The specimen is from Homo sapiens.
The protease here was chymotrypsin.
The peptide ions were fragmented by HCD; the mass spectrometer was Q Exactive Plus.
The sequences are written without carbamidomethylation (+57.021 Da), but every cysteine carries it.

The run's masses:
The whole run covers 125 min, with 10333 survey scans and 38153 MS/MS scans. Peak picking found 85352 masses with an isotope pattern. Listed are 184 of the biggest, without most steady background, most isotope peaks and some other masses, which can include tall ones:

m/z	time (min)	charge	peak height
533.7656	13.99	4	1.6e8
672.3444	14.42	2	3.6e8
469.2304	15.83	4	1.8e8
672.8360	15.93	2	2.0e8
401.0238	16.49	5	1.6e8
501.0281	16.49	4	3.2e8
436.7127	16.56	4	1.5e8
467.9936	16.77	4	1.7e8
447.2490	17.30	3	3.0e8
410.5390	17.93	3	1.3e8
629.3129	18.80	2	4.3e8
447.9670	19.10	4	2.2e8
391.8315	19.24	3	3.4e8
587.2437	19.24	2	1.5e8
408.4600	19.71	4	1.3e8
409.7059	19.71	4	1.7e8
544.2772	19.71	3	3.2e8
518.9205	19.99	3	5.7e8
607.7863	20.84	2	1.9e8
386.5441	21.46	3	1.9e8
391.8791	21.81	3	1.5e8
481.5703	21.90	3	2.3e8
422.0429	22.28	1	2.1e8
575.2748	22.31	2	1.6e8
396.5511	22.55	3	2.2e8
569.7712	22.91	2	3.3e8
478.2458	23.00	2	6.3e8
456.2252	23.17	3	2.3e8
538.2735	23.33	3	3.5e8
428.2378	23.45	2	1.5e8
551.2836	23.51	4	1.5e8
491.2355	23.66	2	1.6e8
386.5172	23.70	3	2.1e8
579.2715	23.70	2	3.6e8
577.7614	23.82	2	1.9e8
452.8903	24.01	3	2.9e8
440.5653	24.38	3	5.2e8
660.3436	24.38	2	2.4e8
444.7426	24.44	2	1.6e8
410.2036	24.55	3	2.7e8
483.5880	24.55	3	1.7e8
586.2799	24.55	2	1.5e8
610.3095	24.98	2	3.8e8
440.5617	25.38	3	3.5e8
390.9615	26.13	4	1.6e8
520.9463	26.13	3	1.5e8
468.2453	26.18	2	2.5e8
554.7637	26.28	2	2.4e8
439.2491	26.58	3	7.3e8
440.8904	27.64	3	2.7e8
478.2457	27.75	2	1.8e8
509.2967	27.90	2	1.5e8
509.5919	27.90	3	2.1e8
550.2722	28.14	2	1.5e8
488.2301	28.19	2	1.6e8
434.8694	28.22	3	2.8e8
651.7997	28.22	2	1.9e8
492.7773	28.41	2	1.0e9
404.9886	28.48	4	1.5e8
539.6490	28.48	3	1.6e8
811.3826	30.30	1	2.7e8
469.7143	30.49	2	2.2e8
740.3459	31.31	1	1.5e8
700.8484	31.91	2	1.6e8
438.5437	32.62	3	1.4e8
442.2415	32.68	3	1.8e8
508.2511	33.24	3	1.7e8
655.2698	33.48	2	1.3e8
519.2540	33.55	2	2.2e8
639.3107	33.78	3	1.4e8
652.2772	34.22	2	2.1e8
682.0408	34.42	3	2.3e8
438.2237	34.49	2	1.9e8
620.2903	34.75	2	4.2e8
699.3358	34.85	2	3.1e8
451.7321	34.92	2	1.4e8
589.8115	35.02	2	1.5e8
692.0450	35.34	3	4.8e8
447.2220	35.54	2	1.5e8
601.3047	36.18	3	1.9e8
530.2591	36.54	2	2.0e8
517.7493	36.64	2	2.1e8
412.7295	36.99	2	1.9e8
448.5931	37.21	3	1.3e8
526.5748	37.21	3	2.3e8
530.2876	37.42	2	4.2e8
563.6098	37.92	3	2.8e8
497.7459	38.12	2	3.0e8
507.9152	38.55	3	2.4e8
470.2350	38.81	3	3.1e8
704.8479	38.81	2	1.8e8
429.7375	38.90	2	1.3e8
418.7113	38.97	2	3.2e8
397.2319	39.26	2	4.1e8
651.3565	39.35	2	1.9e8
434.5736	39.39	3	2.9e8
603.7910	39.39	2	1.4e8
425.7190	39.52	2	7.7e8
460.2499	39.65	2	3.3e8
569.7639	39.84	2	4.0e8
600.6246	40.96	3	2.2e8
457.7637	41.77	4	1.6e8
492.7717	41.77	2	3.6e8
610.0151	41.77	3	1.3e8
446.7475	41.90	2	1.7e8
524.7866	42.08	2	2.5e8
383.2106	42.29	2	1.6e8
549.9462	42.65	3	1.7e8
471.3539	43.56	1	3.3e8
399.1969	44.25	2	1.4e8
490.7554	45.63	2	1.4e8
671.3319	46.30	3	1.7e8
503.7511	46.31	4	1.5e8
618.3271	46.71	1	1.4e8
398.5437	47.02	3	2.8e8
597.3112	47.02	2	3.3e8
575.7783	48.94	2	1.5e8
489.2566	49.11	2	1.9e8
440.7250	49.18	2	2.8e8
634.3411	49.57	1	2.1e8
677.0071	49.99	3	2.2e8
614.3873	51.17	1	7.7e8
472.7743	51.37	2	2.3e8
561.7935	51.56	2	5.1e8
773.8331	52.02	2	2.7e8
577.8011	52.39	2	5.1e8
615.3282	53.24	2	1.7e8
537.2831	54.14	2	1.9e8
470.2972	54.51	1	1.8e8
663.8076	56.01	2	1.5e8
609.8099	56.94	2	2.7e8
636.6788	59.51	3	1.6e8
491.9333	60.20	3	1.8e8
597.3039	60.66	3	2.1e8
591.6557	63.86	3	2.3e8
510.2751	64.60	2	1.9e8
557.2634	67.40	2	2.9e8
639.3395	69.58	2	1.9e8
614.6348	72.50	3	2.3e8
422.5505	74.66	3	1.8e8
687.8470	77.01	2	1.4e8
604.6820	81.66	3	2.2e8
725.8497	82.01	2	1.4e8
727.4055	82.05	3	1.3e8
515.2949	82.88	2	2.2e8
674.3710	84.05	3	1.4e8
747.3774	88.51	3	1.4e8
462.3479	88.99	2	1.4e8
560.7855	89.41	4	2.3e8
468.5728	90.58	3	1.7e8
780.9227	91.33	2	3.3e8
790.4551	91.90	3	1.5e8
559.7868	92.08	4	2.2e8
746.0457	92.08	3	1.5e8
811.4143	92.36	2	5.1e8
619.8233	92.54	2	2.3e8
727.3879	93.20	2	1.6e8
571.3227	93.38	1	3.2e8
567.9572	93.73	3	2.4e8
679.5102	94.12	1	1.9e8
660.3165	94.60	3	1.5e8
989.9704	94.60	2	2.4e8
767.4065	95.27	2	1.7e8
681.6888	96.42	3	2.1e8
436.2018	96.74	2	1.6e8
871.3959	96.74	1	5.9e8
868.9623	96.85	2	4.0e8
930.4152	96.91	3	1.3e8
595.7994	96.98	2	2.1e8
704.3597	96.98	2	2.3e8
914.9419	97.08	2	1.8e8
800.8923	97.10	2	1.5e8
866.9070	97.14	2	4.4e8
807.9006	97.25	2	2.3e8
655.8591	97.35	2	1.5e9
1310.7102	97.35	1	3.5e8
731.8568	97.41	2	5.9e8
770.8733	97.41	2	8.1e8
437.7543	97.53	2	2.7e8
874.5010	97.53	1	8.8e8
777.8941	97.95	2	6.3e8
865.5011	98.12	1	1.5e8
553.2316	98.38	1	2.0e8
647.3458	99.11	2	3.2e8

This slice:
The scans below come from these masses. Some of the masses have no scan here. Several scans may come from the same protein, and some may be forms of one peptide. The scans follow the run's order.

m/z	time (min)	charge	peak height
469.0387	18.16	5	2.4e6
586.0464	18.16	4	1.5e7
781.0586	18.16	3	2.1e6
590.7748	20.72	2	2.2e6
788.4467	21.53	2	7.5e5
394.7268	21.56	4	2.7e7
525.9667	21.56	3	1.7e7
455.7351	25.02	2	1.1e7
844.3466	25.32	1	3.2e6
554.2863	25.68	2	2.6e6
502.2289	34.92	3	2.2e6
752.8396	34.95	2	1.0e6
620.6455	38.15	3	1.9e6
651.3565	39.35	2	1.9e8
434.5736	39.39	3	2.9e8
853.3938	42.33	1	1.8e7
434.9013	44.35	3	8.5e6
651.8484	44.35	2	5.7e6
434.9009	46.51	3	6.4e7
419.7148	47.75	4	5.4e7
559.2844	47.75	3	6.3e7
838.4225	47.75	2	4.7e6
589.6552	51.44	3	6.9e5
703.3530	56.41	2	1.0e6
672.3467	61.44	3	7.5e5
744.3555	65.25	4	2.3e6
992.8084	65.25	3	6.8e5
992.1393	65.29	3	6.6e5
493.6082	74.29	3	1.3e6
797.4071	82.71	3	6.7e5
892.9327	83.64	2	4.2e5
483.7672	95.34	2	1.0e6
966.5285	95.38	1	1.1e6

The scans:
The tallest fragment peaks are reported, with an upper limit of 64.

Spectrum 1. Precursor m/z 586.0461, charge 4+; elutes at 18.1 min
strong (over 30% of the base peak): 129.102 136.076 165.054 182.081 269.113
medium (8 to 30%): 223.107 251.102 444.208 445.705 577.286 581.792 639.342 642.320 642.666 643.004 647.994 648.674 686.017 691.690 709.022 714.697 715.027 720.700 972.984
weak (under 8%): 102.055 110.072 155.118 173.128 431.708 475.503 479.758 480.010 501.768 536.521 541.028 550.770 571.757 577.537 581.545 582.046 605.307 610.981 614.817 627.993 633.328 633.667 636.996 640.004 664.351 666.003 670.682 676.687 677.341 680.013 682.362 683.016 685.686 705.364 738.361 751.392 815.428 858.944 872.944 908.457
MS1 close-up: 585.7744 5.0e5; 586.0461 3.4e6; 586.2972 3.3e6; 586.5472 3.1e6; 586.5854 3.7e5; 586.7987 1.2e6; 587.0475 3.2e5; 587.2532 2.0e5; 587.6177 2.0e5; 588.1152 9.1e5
Explained peaks:
102.055	Imm-E
136.076	Imm-Y
182.081	y1+
251.102	y2-H2O+
269.113	y2+
444.208	b4+
550.770	b9++
581.545	p-H2O++++
581.792	p-NH3++++
582.046	p-NH3++++ 13C
610.981	b16+++
614.817	b10++
633.328	y16+++
633.667	y16+++ 13C
648.674	b17+++
664.351	b11++
691.690	b18+++
720.700	b19+++
738.361	y19+++
815.428	b14++
Best candidate: KAEDEKQRDKVSSKNSLESY (near certain)
Source protein: Heat shock cognate 71 kDa protein (HSPA8, P11142)

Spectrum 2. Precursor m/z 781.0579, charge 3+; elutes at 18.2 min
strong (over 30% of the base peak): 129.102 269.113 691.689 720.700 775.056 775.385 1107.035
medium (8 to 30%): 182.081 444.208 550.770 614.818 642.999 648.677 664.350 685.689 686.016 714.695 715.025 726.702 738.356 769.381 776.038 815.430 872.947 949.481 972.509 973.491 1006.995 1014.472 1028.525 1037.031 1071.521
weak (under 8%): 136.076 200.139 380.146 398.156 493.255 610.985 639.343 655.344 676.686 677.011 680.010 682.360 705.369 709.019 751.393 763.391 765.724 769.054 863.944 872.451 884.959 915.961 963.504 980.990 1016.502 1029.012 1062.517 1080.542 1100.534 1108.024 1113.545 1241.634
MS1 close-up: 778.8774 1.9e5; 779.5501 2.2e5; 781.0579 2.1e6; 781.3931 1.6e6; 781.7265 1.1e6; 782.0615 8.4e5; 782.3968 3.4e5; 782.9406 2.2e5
Same neutral mass as scan 1, in a different charge state and at about the same time. Recurring here: scan 1's b4+, b9++, b10++, b11++, b14++, y1+, y2+ and y19+++.
Explained peaks:
136.076	Imm-Y
182.081	y1+
200.139	b2+
269.113	y2+
380.146	y3-H2O+
398.156	y3+
444.208	b4+
493.255	b8++
550.770	b9++
614.818	b10++
655.344	b11-H2O++
664.350	b11++
738.356	y19+++
775.056	p-H2O+++
775.385	p-NH3+++
815.430	b14++
863.944	b15-NH3++
872.451	b15++
872.947	b15++ 13C
884.959	y15++
915.961	b16++
949.481	y16++
963.504	b17-H2O++
972.509	b17++
1006.995	y17++
1014.472	y9+
1028.525	b18-NH3++
1037.031	b18++
1062.517	y18-H2O++
1071.521	y18++
1080.542	b19++
1100.534	b9+
1107.035	y19++
1113.545	y10+
1241.634	y11+
Best candidate: KAEDEKQRDKVSSKNSLESY (near certain)
Source protein: Heat shock cognate 71 kDa protein (HSPA8, P11142)

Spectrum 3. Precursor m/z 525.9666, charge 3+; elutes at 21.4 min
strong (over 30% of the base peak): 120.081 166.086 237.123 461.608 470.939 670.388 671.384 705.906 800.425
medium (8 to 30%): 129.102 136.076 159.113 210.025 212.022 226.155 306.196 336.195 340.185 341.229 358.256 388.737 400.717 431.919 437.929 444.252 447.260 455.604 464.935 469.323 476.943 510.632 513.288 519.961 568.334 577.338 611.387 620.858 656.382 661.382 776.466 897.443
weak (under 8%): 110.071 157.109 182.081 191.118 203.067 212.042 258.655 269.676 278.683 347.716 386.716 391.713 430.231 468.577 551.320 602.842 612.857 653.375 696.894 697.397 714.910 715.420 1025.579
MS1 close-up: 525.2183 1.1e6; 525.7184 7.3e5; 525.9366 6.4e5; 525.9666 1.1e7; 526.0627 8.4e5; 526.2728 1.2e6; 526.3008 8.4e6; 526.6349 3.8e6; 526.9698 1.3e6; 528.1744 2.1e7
Explained peaks:
120.081	Imm-F
166.086	y1+
203.067	int. SD
226.155	int. PK
237.123	y2+
269.676	b5-H2O++
278.683	b5++
336.195	y3+
341.229	b3+
388.737	y7++
391.713	b7-H2O++
400.717	b7++
444.252	y8-H2O++
469.323	b4+
513.288	b9++
519.961	p-H2O+++
551.320	y5+
568.334	b10-H2O++
577.338	b10++
611.387	int. PKKSVA
620.858	b11++
653.375	b6-H2O+
661.382	b12-H2O++
670.388	b12++
671.384	b6+
696.894	b13-H2O++
697.397	b13-NH3++
705.906	b13++
776.466	y7+
800.425	b7+
1025.579	b9+
Best candidate: RLAKSDEPKKSVAF (near certain)
Source protein: Histone H1.0 (H1-0, P07305)

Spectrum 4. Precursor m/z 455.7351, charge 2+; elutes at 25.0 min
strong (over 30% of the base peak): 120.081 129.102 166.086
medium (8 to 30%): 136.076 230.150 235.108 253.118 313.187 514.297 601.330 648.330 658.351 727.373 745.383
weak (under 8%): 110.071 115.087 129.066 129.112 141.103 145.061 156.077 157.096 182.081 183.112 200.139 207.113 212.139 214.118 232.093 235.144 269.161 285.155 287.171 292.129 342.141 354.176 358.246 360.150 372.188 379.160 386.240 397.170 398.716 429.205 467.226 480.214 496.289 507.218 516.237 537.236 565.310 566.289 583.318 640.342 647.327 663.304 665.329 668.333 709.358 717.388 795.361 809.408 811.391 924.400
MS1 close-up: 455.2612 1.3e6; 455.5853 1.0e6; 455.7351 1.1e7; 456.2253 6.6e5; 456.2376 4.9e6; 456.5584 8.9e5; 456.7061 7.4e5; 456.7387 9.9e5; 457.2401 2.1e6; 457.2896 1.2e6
Explained peaks:
120.081	Imm-F
129.066	int. GA
129.102	int. GV-CO
145.061	int. SG
157.096	int. GV
166.086	y1+
212.139	b2-H2O+
214.118	int. GVG
230.150	b2+
232.093	int. SGS
235.108	y2-H2O+
253.118	y2+
269.161	b3-H2O+
285.155	int. GVGA
287.171	b3+
292.129	y3-H2O+
358.246	a4+
379.160	y4-H2O+
386.240	b4+
397.170	y4+
496.289	b6-H2O+
507.218	y6-H2O+
514.297	b6+
583.318	b7-H2O+
601.330	b7+
640.342	b8-H2O+
658.351	b8+
663.304	y8-H2O+
717.388	a9+
727.373	b9-H2O+
745.383	b9+
809.408	y9+
Best candidate: TKGVGASGSF (near certain)
Source protein: Histone H1.0 (H1-0, P07305)

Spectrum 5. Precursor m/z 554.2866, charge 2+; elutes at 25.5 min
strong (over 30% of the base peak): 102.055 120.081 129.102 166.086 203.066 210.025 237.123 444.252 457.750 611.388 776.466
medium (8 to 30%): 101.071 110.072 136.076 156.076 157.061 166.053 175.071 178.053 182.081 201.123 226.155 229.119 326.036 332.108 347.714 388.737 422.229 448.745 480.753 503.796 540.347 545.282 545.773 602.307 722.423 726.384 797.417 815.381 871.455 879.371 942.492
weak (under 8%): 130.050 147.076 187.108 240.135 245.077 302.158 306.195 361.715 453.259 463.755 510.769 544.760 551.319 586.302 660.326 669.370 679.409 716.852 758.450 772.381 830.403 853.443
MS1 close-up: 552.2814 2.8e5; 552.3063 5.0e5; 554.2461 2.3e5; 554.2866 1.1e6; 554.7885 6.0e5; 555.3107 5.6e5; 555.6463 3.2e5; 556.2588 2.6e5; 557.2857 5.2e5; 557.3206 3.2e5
Against scan 3, the neutral mass is about 468.32 Da lighter. The peaks in common include scan 3's y1+, y2+, y5+, y7+ and y7++. Shifted by that mass: that scan's b6+ to 203.066 (b2+ here), b7+ to 332.108 (b3+ here).
Explained peaks:
102.055	Imm-E
120.081	Imm-F
166.086	y1+
175.071	a2+
187.108	int. SV
203.066	b2+
226.155	int. PK
237.123	y2+
245.077	int. DE
332.108	b3+
388.737	y7++
444.252	y8-H2O++
453.259	y8++
510.769	y9++
540.347	int. PKKSV
545.282	p-H2O++
545.773	p-NH3++
551.319	y5+
611.388	int. PKKSVA
679.409	y6+
758.450	y7-H2O+
772.381	b7+
776.466	y7+
853.443	b8-H2O+
871.455	b8+
942.492	b9+
Best candidate: SDEPKKSVAF (near certain)
Source protein: Histone H1.0 (H1-0, P07305)

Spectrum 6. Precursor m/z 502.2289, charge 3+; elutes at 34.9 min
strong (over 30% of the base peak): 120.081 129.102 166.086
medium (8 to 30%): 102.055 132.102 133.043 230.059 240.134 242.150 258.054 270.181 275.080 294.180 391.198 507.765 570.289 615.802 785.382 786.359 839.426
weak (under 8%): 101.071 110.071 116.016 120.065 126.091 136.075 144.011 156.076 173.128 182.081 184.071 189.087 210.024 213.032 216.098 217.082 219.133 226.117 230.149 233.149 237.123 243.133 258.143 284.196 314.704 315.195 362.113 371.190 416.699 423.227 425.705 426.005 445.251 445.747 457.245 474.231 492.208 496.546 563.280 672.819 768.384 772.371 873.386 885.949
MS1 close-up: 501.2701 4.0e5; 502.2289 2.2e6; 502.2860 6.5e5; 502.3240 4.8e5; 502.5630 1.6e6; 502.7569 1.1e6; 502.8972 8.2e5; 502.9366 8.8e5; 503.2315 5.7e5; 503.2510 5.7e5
Explained peaks:
101.071	Imm-Q
102.055	Imm-E
120.081	Imm-F
133.043	a1+
166.086	y1+
258.054	b2-NH3+
275.080	b2+
294.180	y2+
362.113	b3+
423.227	y3+
457.245	y7++
492.208	int. SQFE
496.546	p-NH3+++
507.765	y8++
563.280	y9-H2O++
570.289	y4+
615.802	y10++
672.819	y11++
785.382	y6+
Best candidate: CNSETKSQFEKF (near certain)
Source protein: Kynurenine--oxoglutarate transaminase 3 (KYAT3, Q6YP21)

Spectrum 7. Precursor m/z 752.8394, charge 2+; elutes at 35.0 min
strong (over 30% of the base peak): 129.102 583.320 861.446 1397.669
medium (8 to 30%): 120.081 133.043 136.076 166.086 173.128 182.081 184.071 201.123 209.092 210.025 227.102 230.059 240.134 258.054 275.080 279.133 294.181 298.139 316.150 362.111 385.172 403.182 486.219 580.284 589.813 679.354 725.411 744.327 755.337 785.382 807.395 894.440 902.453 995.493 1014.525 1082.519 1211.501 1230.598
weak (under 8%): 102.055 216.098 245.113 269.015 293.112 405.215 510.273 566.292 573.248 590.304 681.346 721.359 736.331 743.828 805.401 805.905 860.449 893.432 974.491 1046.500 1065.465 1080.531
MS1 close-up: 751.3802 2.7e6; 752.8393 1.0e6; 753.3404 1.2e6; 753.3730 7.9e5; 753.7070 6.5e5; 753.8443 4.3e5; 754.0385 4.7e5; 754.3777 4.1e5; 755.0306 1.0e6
Same neutral mass as scan 6, in a different charge state and at about the same time. The peaks in common include scan 6's b2+, b3+, y1+, y2+ and y6+.
Explained peaks:
102.055	Imm-E
120.081	Imm-F
133.043	a1+
166.086	y1+
258.054	b2-NH3+
275.080	b2+
294.181	y2+
362.111	b3+
405.215	y3-H2O+
743.828	p-H2O++
744.327	p-NH3++
785.382	y6+
1014.525	y8+
1211.501	b10+
1230.598	y10+
Best candidate: CNSETKSQFEKF (near certain)
Source protein: Kynurenine--oxoglutarate transaminase 3 (KYAT3, Q6YP21)

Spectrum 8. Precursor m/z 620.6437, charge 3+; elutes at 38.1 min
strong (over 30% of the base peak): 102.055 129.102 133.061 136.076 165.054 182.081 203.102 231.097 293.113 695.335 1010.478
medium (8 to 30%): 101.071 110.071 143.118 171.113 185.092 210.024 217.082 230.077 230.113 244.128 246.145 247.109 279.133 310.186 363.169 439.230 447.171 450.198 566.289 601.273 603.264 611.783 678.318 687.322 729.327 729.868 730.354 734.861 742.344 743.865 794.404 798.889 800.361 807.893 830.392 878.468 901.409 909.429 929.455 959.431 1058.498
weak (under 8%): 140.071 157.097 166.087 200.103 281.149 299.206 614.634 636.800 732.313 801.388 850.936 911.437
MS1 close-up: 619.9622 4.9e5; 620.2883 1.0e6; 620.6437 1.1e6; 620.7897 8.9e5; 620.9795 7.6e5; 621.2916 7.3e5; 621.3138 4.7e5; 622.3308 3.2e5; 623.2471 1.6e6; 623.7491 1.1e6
Explained peaks:
101.071	Imm-Q
133.061	y1+
230.077	b2+
230.113	int. AGT
246.145	y2+
601.273	b5+
636.800	b12++
678.318	b13-H2O++
687.322	b13++
729.327	b6+
734.861	b14-H2O++
743.865	b14++
798.889	b16-H2O++
800.361	b7+
807.893	b16++
901.409	b8+
Best candidate: NDSQRQATKDAGTIAGLN (near certain)
Source protein: Heat shock cognate 71 kDa protein (HSPA8, P11142)

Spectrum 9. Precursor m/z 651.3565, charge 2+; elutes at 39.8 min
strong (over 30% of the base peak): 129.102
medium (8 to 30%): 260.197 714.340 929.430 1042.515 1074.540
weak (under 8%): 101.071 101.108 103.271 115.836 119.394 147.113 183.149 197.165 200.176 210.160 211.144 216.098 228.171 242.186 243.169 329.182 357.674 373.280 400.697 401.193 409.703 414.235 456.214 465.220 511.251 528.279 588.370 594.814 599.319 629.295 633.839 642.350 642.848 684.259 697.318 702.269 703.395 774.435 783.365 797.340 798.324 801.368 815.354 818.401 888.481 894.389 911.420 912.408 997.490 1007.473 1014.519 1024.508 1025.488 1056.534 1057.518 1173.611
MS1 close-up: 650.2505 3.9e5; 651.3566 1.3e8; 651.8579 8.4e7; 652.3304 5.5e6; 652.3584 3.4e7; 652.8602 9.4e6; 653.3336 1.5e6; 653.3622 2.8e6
Explained peaks:
101.071	Imm-Q
101.108	a1+
200.176	a2+
210.160	b2-H2O+
211.144	b2-NH3+
216.098	int. SQ
228.171	b2+
242.186	y2-H2O+
243.169	y2-NH3+
260.197	y2+
329.182	int. SQI
357.674	b7++
373.280	y3+
401.193	b8++
414.235	b4+
456.214	b9-H2O++
465.220	b9++
511.251	b5-NH3+
528.279	b5+
588.370	y5+
599.319	b6+
642.350	p-H2O++
642.848	p-NH3++
697.318	b7-NH3+
703.395	y6+
714.340	b7+
774.435	y7+
783.365	b8-H2O+
801.368	b8+
888.481	y8+
911.420	b9-H2O+
912.408	b9-NH3+
929.430	b9+
1014.519	a10+
1024.508	b10-H2O+
1025.488	b10-NH3+
1042.515	b10+
1056.534	y10-H2O+
1057.518	y10-NH3+
1074.540	y10+
1173.611	y11+
Best candidate: KVGENADSQIKL (near certain)
Source protein: Histone H1.0 (H1-0, P07305)

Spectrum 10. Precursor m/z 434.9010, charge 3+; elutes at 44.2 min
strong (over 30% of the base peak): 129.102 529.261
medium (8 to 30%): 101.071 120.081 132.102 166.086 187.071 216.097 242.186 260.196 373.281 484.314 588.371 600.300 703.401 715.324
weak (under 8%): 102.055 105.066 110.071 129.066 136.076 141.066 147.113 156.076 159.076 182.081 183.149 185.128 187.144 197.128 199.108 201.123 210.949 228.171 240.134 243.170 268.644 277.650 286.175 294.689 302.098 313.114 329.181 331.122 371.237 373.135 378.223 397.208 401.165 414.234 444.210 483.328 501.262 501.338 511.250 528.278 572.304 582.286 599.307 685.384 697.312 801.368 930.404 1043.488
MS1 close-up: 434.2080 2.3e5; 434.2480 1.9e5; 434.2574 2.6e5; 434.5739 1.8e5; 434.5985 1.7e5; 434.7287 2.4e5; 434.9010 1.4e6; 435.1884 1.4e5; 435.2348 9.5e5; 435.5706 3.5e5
Compared with scan 9, this peptide measures about 0.98 Da heavier. The peaks in common include that scan's b2+, b4+, y2+, y3+, y5+ and y6+. Shifted by that mass: scan 9's b5+ to 529.261, b6+ to 600.300, b7+ to 715.324.
Explained peaks:
101.071	Imm-Q
102.055	Imm-E
132.102	y1+
159.076	int. GE-CO
187.071	int. GE
187.144	y3++
199.108	b4-NH3++
216.097	int. SQ
228.171	b2+
242.186	y2-H2O+
243.170	y2-NH3+
260.196	y2+
286.175	y5-NH3++
294.689	y5++
302.098	int. GEN(deam)
313.114	int. DSQ-H2O
329.181	int. SQI
331.122	int. DSQ
373.135	int. GEN(deam)A
373.281	y3+
397.208	b4-NH3+
401.165	int. VGEN(deam)
414.234	b4+
444.210	int. DSQI
483.328	y4-H2O+
484.314	y4-NH3+
501.262	a5+
501.338	y4+
511.250	b5-H2O+
529.261	b5+
572.304	a6+
582.286	b6-H2O+
588.371	y5+
600.300	b6+
685.384	y6-H2O+
697.312	b7-H2O+
703.401	y6+
715.324	b7+
Best candidate: KVGEN(deam)ADSQIKL (near certain)
Source protein: Histone H1.0 (H1-0, P07305)

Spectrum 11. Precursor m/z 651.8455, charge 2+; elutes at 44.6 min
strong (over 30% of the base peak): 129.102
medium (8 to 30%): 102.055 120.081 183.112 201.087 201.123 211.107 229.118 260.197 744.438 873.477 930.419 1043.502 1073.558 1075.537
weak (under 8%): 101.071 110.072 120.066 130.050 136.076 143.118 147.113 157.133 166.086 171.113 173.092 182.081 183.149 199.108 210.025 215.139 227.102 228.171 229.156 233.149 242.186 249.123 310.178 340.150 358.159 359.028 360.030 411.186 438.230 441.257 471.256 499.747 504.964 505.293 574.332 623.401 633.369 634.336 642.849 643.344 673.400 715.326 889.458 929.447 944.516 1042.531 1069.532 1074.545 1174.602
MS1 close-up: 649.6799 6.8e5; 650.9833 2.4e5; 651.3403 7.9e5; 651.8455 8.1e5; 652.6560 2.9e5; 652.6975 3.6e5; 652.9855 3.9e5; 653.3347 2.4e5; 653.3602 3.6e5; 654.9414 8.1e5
The same neutral mass as scan 10, at another charge and at about the same time. Recurring here: scan 10's b2+, b7+ and y2+.
Explained peaks:
101.071	Imm-Q
102.055	Imm-E
228.171	b2+
242.186	y2-H2O+
260.197	y2+
642.849	p-H2O++
643.344	p-NH3++
715.326	b7+
889.458	y8+
930.419	b9+
1043.502	b10+
1075.537	y10+
1174.602	y11+
Best candidate: KVGEN(deam)ADSQIKL (very likely)
Source protein: Histone H1.0 (H1-0, P07305)

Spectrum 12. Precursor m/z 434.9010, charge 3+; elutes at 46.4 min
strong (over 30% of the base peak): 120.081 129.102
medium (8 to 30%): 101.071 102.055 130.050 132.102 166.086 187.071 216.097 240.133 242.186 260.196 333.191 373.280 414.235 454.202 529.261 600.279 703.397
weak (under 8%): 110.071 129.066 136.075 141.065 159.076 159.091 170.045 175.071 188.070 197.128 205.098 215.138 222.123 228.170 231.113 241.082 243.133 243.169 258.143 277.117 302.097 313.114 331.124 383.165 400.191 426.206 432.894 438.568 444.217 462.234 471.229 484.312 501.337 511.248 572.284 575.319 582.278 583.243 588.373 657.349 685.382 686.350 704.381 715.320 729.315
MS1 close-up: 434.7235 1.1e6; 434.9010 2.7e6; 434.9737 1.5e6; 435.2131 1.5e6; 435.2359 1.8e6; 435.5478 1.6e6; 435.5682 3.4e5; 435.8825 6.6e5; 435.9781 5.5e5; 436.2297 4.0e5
The same precursor as scan 10, but 2 min later. Recurring here: that scan's b5+, b7+, y1+, y2+, y3+, y4+, y5+ and y6+.
Explained peaks:
101.071	Imm-Q
102.055	Imm-E
132.102	y1+
228.170	b2+
242.186	y2-H2O+
243.169	y2-NH3+
260.196	y2+
302.097	int. GEN(deam)
313.114	int. DSQ-H2O
331.124	int. DSQ
373.280	y3+
414.235	b4+
484.312	y4-NH3+
501.337	y4+
511.248	b5-H2O+
529.261	b5+
588.373	y5+
685.382	y6-H2O+
703.397	y6+
715.320	b7+
Best candidate: KVGEN(deam)ADSQIKL (near certain)
Source protein: Histone H1.0 (H1-0, P07305)

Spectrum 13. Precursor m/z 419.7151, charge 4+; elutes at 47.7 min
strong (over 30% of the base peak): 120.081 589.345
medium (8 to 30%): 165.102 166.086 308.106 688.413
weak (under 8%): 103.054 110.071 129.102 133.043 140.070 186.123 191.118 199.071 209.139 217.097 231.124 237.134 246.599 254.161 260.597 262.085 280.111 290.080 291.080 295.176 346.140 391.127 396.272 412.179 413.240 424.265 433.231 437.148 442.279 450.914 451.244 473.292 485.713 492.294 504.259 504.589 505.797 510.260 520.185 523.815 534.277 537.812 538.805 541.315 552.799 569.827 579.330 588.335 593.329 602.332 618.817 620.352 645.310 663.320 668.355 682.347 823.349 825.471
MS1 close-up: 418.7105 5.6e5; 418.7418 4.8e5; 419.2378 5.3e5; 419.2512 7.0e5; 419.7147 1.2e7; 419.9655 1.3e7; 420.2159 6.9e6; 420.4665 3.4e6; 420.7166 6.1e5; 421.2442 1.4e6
Explained peaks:
110.071	Imm-H
120.081	Imm-F
133.043	Imm-C(cam)
166.086	y1+
186.123	int. GK
209.139	int. HV-CO
237.134	int. HV
254.161	int. PR
262.085	int. CE-CO
280.111	a2+
290.080	int. CE
295.176	y5++
308.106	b2+
391.127	int. CET
413.240	y7++
424.265	int. VPRA
437.148	b3+
485.713	b9-H2O++
492.294	y4+
504.259	b14+++
504.589	b14+++ 13C
505.797	y9++
510.260	y14+++
520.185	b4-H2O+
541.315	y10++
569.827	y11++
589.345	y5+
620.352	y12++
688.413	y6+
825.471	y7+
Best candidate: FCETGAGKHVPRAVF (near certain)
Source protein: Tubulin alpha-4A chain (TUBA4A, P68366)

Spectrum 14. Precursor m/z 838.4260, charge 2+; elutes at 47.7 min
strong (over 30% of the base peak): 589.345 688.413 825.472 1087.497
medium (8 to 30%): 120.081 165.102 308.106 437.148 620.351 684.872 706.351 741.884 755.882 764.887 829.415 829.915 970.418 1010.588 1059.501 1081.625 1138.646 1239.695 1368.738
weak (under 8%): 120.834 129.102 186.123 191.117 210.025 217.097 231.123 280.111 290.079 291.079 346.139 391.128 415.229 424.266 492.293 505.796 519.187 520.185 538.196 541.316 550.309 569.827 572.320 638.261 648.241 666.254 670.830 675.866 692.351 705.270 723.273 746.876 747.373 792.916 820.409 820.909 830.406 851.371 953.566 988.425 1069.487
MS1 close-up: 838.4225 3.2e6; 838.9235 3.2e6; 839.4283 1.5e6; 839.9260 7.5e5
Same neutral mass as scan 13, in a different charge state and at about the same time. Shared peaks include scan 13's y4+, y5+, y6+, y7+, y9++, y10++, y11++ and y12++.
Explained peaks:
120.081	Imm-F
186.123	int. GK
280.111	a2+
290.079	int. CE
308.106	b2+
391.128	int. CET
424.266	int. VPRA
437.148	b3+
492.293	y4+
505.796	y9++
520.185	b4-H2O+
538.196	b4+
541.316	y10++
569.827	y11++
572.320	y5-NH3+
589.345	y5+
620.351	y12++
638.261	a6+
648.241	b6-H2O+
666.254	b6+
670.830	b12++
675.866	y13-H2O++
684.872	y13++
688.413	y6+
705.270	b7-H2O+
706.351	b13++
723.273	b7+
746.876	b14-H2O++
747.373	b14-NH3++
755.882	b14++
764.887	y14++
825.472	y7+
829.415	p-H2O++
829.915	p-NH3++
851.371	b8+
953.566	y8+
970.418	b9-H2O+
988.425	b9+
1010.588	y9+
1059.501	a10+
1069.487	b10-H2O+
1081.625	y10+
1087.497	b10+
1138.646	y11+
1239.695	y12+
1368.738	y13+
Best candidate: FCETGAGKHVPRAVF (very likely)
Source protein: Tubulin alpha-4A chain (TUBA4A, P68366)

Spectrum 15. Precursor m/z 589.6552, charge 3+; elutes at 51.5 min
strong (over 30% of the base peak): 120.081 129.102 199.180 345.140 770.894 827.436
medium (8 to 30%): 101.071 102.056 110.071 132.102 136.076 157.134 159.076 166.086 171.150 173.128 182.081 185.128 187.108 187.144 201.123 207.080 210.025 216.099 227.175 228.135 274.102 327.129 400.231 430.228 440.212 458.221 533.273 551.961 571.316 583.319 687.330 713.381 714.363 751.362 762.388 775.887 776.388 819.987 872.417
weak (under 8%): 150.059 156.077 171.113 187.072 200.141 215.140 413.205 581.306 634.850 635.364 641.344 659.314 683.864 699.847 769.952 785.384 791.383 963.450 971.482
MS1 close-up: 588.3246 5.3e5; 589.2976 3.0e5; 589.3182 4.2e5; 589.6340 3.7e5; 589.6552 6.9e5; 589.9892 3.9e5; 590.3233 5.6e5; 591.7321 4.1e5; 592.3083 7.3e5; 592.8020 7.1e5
Explained peaks:
110.071	Imm-H
132.102	y1+
199.180	a2+
215.140	y2-H2O+
227.175	b2+
551.961	y15+++
713.381	y13++
762.388	y14-NH3++
770.894	y14++
785.384	y7+
827.436	y15++
872.417	y8+
971.482	y9+
Best candidate: LLDNARIVSGSHDRTL (near certain)
Source protein: Autophagy-related protein 16-1 (ATG16L1, Q676U5)

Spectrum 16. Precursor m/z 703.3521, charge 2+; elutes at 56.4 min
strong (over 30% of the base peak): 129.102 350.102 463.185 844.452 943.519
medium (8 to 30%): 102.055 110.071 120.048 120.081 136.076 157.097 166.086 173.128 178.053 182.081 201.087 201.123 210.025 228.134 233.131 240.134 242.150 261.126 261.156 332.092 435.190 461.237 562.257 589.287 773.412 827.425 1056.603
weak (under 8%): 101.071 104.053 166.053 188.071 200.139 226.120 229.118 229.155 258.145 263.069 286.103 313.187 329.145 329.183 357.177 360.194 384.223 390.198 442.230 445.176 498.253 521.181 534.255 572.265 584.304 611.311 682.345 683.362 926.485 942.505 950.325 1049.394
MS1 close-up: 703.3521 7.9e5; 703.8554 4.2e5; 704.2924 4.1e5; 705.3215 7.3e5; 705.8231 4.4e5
Explained peaks:
101.071	Imm-Q
102.055	Imm-E
104.053	Imm-M
201.087	int. AE
233.131	int. M(ox)I-CO
240.134	int. EK-H2O
242.150	int. IQ
258.145	int. EK
261.126	int. M(ox)I
261.156	y2+
263.069	int. DM(ox)
286.103	b3-CH4SO+
313.187	int. AIQ
329.145	int. QAE
329.183	int. AEK
332.092	b3-H2O+
350.102	b3+
360.194	int. M(ox)IV
384.223	int. AAIQ
390.198	y3+
435.190	a4+
442.230	int. IQAE
445.176	b4-H2O+
461.237	y4+
463.185	b4+
498.253	b5-CH4SO+
534.255	a5+
562.257	b5+
572.265	y5-NH3+
773.412	y7+
827.425	y8-NH3+
844.452	y8+
926.485	y9-NH3+
943.519	y9+
1056.603	y10+
Best candidate: SDM(ox)IVAAIQAEKN (near certain)
Source protein: Histone H1.0 (H1-0, P07305)

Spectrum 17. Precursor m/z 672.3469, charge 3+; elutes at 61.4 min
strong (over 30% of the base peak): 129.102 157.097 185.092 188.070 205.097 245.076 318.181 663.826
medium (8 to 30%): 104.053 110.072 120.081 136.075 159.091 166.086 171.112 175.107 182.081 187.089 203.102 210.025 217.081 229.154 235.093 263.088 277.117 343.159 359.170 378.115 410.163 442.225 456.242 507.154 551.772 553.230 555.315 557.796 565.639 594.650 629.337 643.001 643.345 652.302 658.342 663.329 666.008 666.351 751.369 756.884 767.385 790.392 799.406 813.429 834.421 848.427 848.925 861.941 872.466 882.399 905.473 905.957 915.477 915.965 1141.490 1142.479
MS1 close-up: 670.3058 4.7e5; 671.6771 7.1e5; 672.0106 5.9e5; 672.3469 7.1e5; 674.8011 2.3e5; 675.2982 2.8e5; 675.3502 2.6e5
Explained peaks:
110.072	Imm-H
157.097	a2+
159.091	Imm-W
185.092	b2+
205.097	y1+
277.117	b6++
318.181	y2+
553.230	b6+
652.302	b7+
666.008	p-NH3+++
751.369	b8+
834.421	y15-NH3++
848.427	b17++
848.925	b17++ 13C
905.957	y17-H2O++
Best candidate: SPSGSHVVSVDKGCKAVLW via the M+2 peak (very likely)
Source protein: Autophagy-related protein 16-1 (ATG16L1, Q676U5)

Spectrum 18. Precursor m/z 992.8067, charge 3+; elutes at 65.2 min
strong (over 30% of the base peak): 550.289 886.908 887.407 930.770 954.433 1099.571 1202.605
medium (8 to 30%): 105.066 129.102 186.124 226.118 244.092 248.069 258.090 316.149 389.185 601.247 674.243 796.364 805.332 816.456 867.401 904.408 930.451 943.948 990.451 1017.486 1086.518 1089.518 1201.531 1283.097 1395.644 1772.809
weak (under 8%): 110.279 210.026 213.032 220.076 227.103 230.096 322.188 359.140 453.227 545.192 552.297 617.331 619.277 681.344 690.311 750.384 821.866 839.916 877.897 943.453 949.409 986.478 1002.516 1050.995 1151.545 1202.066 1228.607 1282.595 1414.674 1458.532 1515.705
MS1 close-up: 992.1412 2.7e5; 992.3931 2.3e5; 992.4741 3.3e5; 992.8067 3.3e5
Explained peaks:
186.124	b2+
359.140	int. PCT
550.289	y10++
617.331	y5+
674.243	int. PCTGEE
690.311	int. PQYTEA
816.456	y7+
877.897	y16-H2O++
886.908	y16++
887.407	y16++ 13C
943.453	y17++
943.948	y17++ 13C
990.451	b9+
1002.516	y9+
1089.518	b10+
1099.571	y10+
1202.605	b11+
1228.607	y11+
1282.595	y23++
1283.097	y23++ 13C
1414.674	y13+
1772.809	y16+
Best candidate: GKPQYTEADVIPCTGEEPGEAKEREAL via the M+2 peak (very likely)
Source protein: E3 ubiquitin-protein ligase RNF220 (RNF220, Q5VTB9)

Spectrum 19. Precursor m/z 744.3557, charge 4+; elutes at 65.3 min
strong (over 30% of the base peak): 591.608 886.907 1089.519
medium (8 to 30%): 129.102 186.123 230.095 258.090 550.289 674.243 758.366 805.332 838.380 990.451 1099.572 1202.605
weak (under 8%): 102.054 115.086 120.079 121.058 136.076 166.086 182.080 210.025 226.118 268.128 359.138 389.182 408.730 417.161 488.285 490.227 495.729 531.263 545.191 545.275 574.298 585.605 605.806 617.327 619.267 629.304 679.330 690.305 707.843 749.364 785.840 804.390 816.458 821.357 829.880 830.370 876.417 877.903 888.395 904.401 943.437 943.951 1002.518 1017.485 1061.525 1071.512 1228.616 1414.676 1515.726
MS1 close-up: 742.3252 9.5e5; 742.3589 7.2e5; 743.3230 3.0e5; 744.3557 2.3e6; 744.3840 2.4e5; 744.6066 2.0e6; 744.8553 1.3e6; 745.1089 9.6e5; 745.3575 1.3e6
Explained peaks:
102.054	Imm-E
136.076	Imm-Y
186.123	b2+
226.118	int. PQ
230.095	int. PC-CO
258.090	int. PC
359.138	int. PCT
389.182	int. PQY
408.730	y7++
417.161	int. TEAD
488.285	y4+
490.227	int. PQYT
495.729	b9++
550.289	y10++
574.298	b5+
591.608	y16+++
605.806	y11-H2O++
617.327	y5+
619.267	int. PQYTE
629.304	y17+++
674.243	int. PCTGEE
679.330	y12++
690.305	int. PQYTEA
707.843	y13++
749.364	y14-H2O++
758.366	y14++
804.390	b7+
816.458	y7+
838.380	y15++
877.903	y16-H2O++
886.907	y16++
990.451	b9+
1002.518	y9+
1061.525	a10+
1071.512	b10-H2O+
1089.519	b10+
1099.572	y10+
1202.605	b11+
1228.616	y11+
1414.676	y13+
1515.726	y14+
Best candidate: GKPQYTEADVIPCTGEEPGEAKEREAL (near certain)
Source protein: E3 ubiquitin-protein ligase RNF220 (RNF220, Q5VTB9)

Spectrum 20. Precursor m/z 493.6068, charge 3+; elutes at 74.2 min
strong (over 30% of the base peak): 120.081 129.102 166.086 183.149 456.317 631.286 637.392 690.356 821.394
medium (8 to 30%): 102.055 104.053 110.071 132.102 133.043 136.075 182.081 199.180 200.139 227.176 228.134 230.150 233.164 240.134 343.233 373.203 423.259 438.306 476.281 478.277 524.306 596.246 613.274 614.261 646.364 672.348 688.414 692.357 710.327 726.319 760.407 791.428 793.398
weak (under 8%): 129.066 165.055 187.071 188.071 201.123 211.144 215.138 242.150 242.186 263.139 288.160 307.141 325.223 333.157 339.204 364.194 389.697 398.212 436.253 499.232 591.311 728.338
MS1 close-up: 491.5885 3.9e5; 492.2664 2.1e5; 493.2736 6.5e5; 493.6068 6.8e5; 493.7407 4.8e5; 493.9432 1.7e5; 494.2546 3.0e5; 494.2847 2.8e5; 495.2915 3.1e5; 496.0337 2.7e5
Explained peaks:
102.055	a1+
133.043	Imm-C(cam)
136.075	Imm-Y
182.081	y1+
230.150	a2+
240.134	b2-H2O+
307.141	b5-H2O++
325.223	int. ITK-H2O
339.204	b3-H2O+
343.233	int. ITK
423.259	y3+
456.317	int. IITK
499.232	b4-H2O+
524.306	y4+
613.274	b5-H2O+
614.261	b5-NH3+
631.286	b5+
637.392	y5+
710.327	b6-H2O+
728.338	b6+
Best candidate: EKVCNPIITKLY via the M+1 peak (near certain)
Source protein: Heat shock cognate 71 kDa protein (HSPA8, P11142)

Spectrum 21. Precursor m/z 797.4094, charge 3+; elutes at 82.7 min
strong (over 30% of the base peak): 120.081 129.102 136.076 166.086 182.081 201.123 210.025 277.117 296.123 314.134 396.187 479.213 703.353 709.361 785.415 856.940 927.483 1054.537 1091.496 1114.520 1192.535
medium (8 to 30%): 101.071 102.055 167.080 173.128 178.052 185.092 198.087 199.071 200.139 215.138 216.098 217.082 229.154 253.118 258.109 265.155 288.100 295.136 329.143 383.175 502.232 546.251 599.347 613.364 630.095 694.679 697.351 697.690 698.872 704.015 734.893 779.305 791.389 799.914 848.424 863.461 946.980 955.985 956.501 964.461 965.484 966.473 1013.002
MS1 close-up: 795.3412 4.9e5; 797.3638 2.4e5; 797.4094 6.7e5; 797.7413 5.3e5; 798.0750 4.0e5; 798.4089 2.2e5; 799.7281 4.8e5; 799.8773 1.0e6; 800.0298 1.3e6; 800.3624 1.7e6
Explained peaks:
101.071	Imm-Q
102.055	Imm-E
120.081	Imm-F
166.086	y1+
258.109	int. DAA
265.155	y2+
613.364	b5+
698.872	b13++
785.415	b7+
791.389	p-H2O+++
799.914	b15++
848.424	b16-NH3++
856.940	b16++
927.483	b9+
946.980	b18-H2O++
955.985	b18++
1013.002	b19++
1054.537	b20-H2O++
Best candidate: TERLIGDAAKNQVAMNPTNTVF (very likely)
Source protein: Heat shock cognate 71 kDa protein (HSPA8, P11142)

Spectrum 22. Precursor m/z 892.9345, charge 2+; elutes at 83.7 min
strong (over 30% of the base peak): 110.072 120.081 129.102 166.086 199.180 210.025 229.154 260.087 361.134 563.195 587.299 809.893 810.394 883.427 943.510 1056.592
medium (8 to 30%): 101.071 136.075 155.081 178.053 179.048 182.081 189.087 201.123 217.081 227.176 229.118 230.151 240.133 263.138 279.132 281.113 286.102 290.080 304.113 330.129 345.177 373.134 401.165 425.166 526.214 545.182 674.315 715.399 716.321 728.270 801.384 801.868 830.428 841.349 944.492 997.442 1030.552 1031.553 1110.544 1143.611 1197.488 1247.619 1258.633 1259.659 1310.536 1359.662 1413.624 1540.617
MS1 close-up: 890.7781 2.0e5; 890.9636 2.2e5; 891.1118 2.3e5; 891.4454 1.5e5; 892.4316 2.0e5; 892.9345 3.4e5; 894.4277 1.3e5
Explained peaks:
120.081	Imm-F
166.086	y1+
230.151	b2+
260.087	int. SGD
281.113	y2+
286.102	int. SDT-H2O
304.113	int. SDT
345.177	b3+
361.134	int. DTSG
425.166	y4+
526.214	y5+
587.299	b5+
715.399	b6+
728.270	y7+
801.384	b15-NH3++
809.893	b15++
810.394	b15++ 13C
830.428	b7+
841.349	y8+
883.427	p-H2O++
943.510	b8+
1056.592	b9+
Best candidate: KTDLEKDIISDTSGDF via the M+1 peak (near certain)
Source protein: Annexin A2 (ANXA2, P07355) (or a close relative)

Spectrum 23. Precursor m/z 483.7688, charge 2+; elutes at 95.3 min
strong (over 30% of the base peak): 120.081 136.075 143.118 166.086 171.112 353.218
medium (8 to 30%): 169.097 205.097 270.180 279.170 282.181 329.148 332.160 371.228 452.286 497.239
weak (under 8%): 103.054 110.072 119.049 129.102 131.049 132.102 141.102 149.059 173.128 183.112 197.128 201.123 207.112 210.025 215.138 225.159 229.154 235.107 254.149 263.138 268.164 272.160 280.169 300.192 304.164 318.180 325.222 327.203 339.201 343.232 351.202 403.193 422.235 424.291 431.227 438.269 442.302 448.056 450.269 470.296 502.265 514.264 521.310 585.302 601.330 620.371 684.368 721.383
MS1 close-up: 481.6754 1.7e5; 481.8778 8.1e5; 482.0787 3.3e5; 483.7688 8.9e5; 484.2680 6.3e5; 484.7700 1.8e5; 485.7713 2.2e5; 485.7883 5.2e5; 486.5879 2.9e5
Explained peaks:
120.081	Imm-F
136.075	Imm-Y
141.102	int. PA-CO
143.118	a2+
166.086	y1+
169.097	int. PA
171.112	b2+
173.128	int. VT-CO
183.112	int. VT-H2O
197.128	int. VP
201.123	int. VT
207.112	int. AY-CO
235.107	int. AY
268.164	int. VPA
270.180	b3+
282.181	int. VVT-H2O
300.192	int. VVT
329.148	y2+
332.160	int. PAY
343.232	a4+
353.218	b4-H2O+
371.228	b4+
431.227	int. VPAY
442.302	a5+
452.286	b5-H2O+
470.296	b5+
497.239	y4+
620.371	b7-H2O+
Best candidate: AVVTVPAYF (near certain)
Source protein: Heat shock cognate 71 kDa protein (HSPA8, P11142) (or a close relative)

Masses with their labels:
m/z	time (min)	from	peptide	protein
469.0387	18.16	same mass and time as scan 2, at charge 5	KAEDEKQRDKVSSKNSLESY	HSPA8
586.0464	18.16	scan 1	KAEDEKQRDKVSSKNSLESY	HSPA8
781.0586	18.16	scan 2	KAEDEKQRDKVSSKNSLESY	HSPA8
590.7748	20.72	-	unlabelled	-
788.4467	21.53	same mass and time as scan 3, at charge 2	RLAKSDEPKKSVAF	H1-0
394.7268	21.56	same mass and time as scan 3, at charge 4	RLAKSDEPKKSVAF	H1-0
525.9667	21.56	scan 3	RLAKSDEPKKSVAF	H1-0
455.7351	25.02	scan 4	TKGVGASGSF	H1-0
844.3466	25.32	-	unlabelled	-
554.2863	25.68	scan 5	SDEPKKSVAF	H1-0
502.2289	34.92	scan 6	CNSETKSQFEKF	KYAT3
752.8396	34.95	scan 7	CNSETKSQFEKF	KYAT3
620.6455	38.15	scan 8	NDSQRQATKDAGTIAGLN	HSPA8
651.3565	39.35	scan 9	KVGENADSQIKL	H1-0
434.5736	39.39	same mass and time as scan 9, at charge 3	KVGENADSQIKL	H1-0
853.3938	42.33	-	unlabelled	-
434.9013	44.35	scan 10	KVGEN(deam)ADSQIKL	H1-0
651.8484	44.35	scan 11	KVGEN(deam)ADSQIKL	H1-0
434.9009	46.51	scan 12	KVGEN(deam)ADSQIKL	H1-0
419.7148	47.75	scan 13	FCETGAGKHVPRAVF	TUBA4A
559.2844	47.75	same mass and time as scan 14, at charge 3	FCETGAGKHVPRAVF	TUBA4A
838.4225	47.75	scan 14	FCETGAGKHVPRAVF	TUBA4A
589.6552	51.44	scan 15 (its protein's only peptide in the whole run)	LLDNARIVSGSHDRTL	ATG16L1 (rests on one peptide)
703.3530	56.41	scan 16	SDM(ox)IVAAIQAEKN	H1-0
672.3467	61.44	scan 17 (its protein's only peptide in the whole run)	SPSGSHVVSVDKGCKAVLW via the M+2 peak	ATG16L1 (rests on one peptide)
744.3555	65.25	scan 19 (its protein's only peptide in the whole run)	GKPQYTEADVIPCTGEEPGEAKEREAL	RNF220 (rests on one peptide)
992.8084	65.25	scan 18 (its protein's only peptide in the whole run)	GKPQYTEADVIPCTGEEPGEAKEREAL via the M+2 peak	RNF220 (rests on one peptide)
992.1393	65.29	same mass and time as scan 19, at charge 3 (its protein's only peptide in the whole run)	GKPQYTEADVIPCTGEEPGEAKEREAL	RNF220 (rests on one peptide)
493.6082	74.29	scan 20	EKVCNPIITKLY via the M+1 peak	HSPA8
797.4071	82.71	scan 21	TERLIGDAAKNQVAMNPTNTVF	HSPA8
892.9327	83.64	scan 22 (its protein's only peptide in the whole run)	KTDLEKDIISDTSGDF via the M+1 peak	ANXA2 (or a close relative) (rests on one peptide)
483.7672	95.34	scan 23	AVVTVPAYF	HSPA8 (or a close relative)
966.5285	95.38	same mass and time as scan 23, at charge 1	AVVTVPAYF	HSPA8 (or a close relative)

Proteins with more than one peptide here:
- Scans 1, 2, 8, 20, 21 and 23: 5 peptides of Heat shock cognate 71 kDa protein (HSPA8, P11142). These scans cover residues 47-68, 142-168, 526-545 and 600-611 of its 646 residues. 1 of the peptides could also come from a close relative.
- Scans 3, 4, 5, 9, 10, 11, 12 and 16: 5 peptides of Histone H1.0 (H1-0, P07305). These scans cover residues 29-41, 59-70 and 84-107 of its 194 residues.
- Scans 15 and 17: 2 peptides of Autophagy-related protein 16-1 (ATG16L1, Q676U5). These scans cover residues 417-432 and 586-604 of its 607 residues.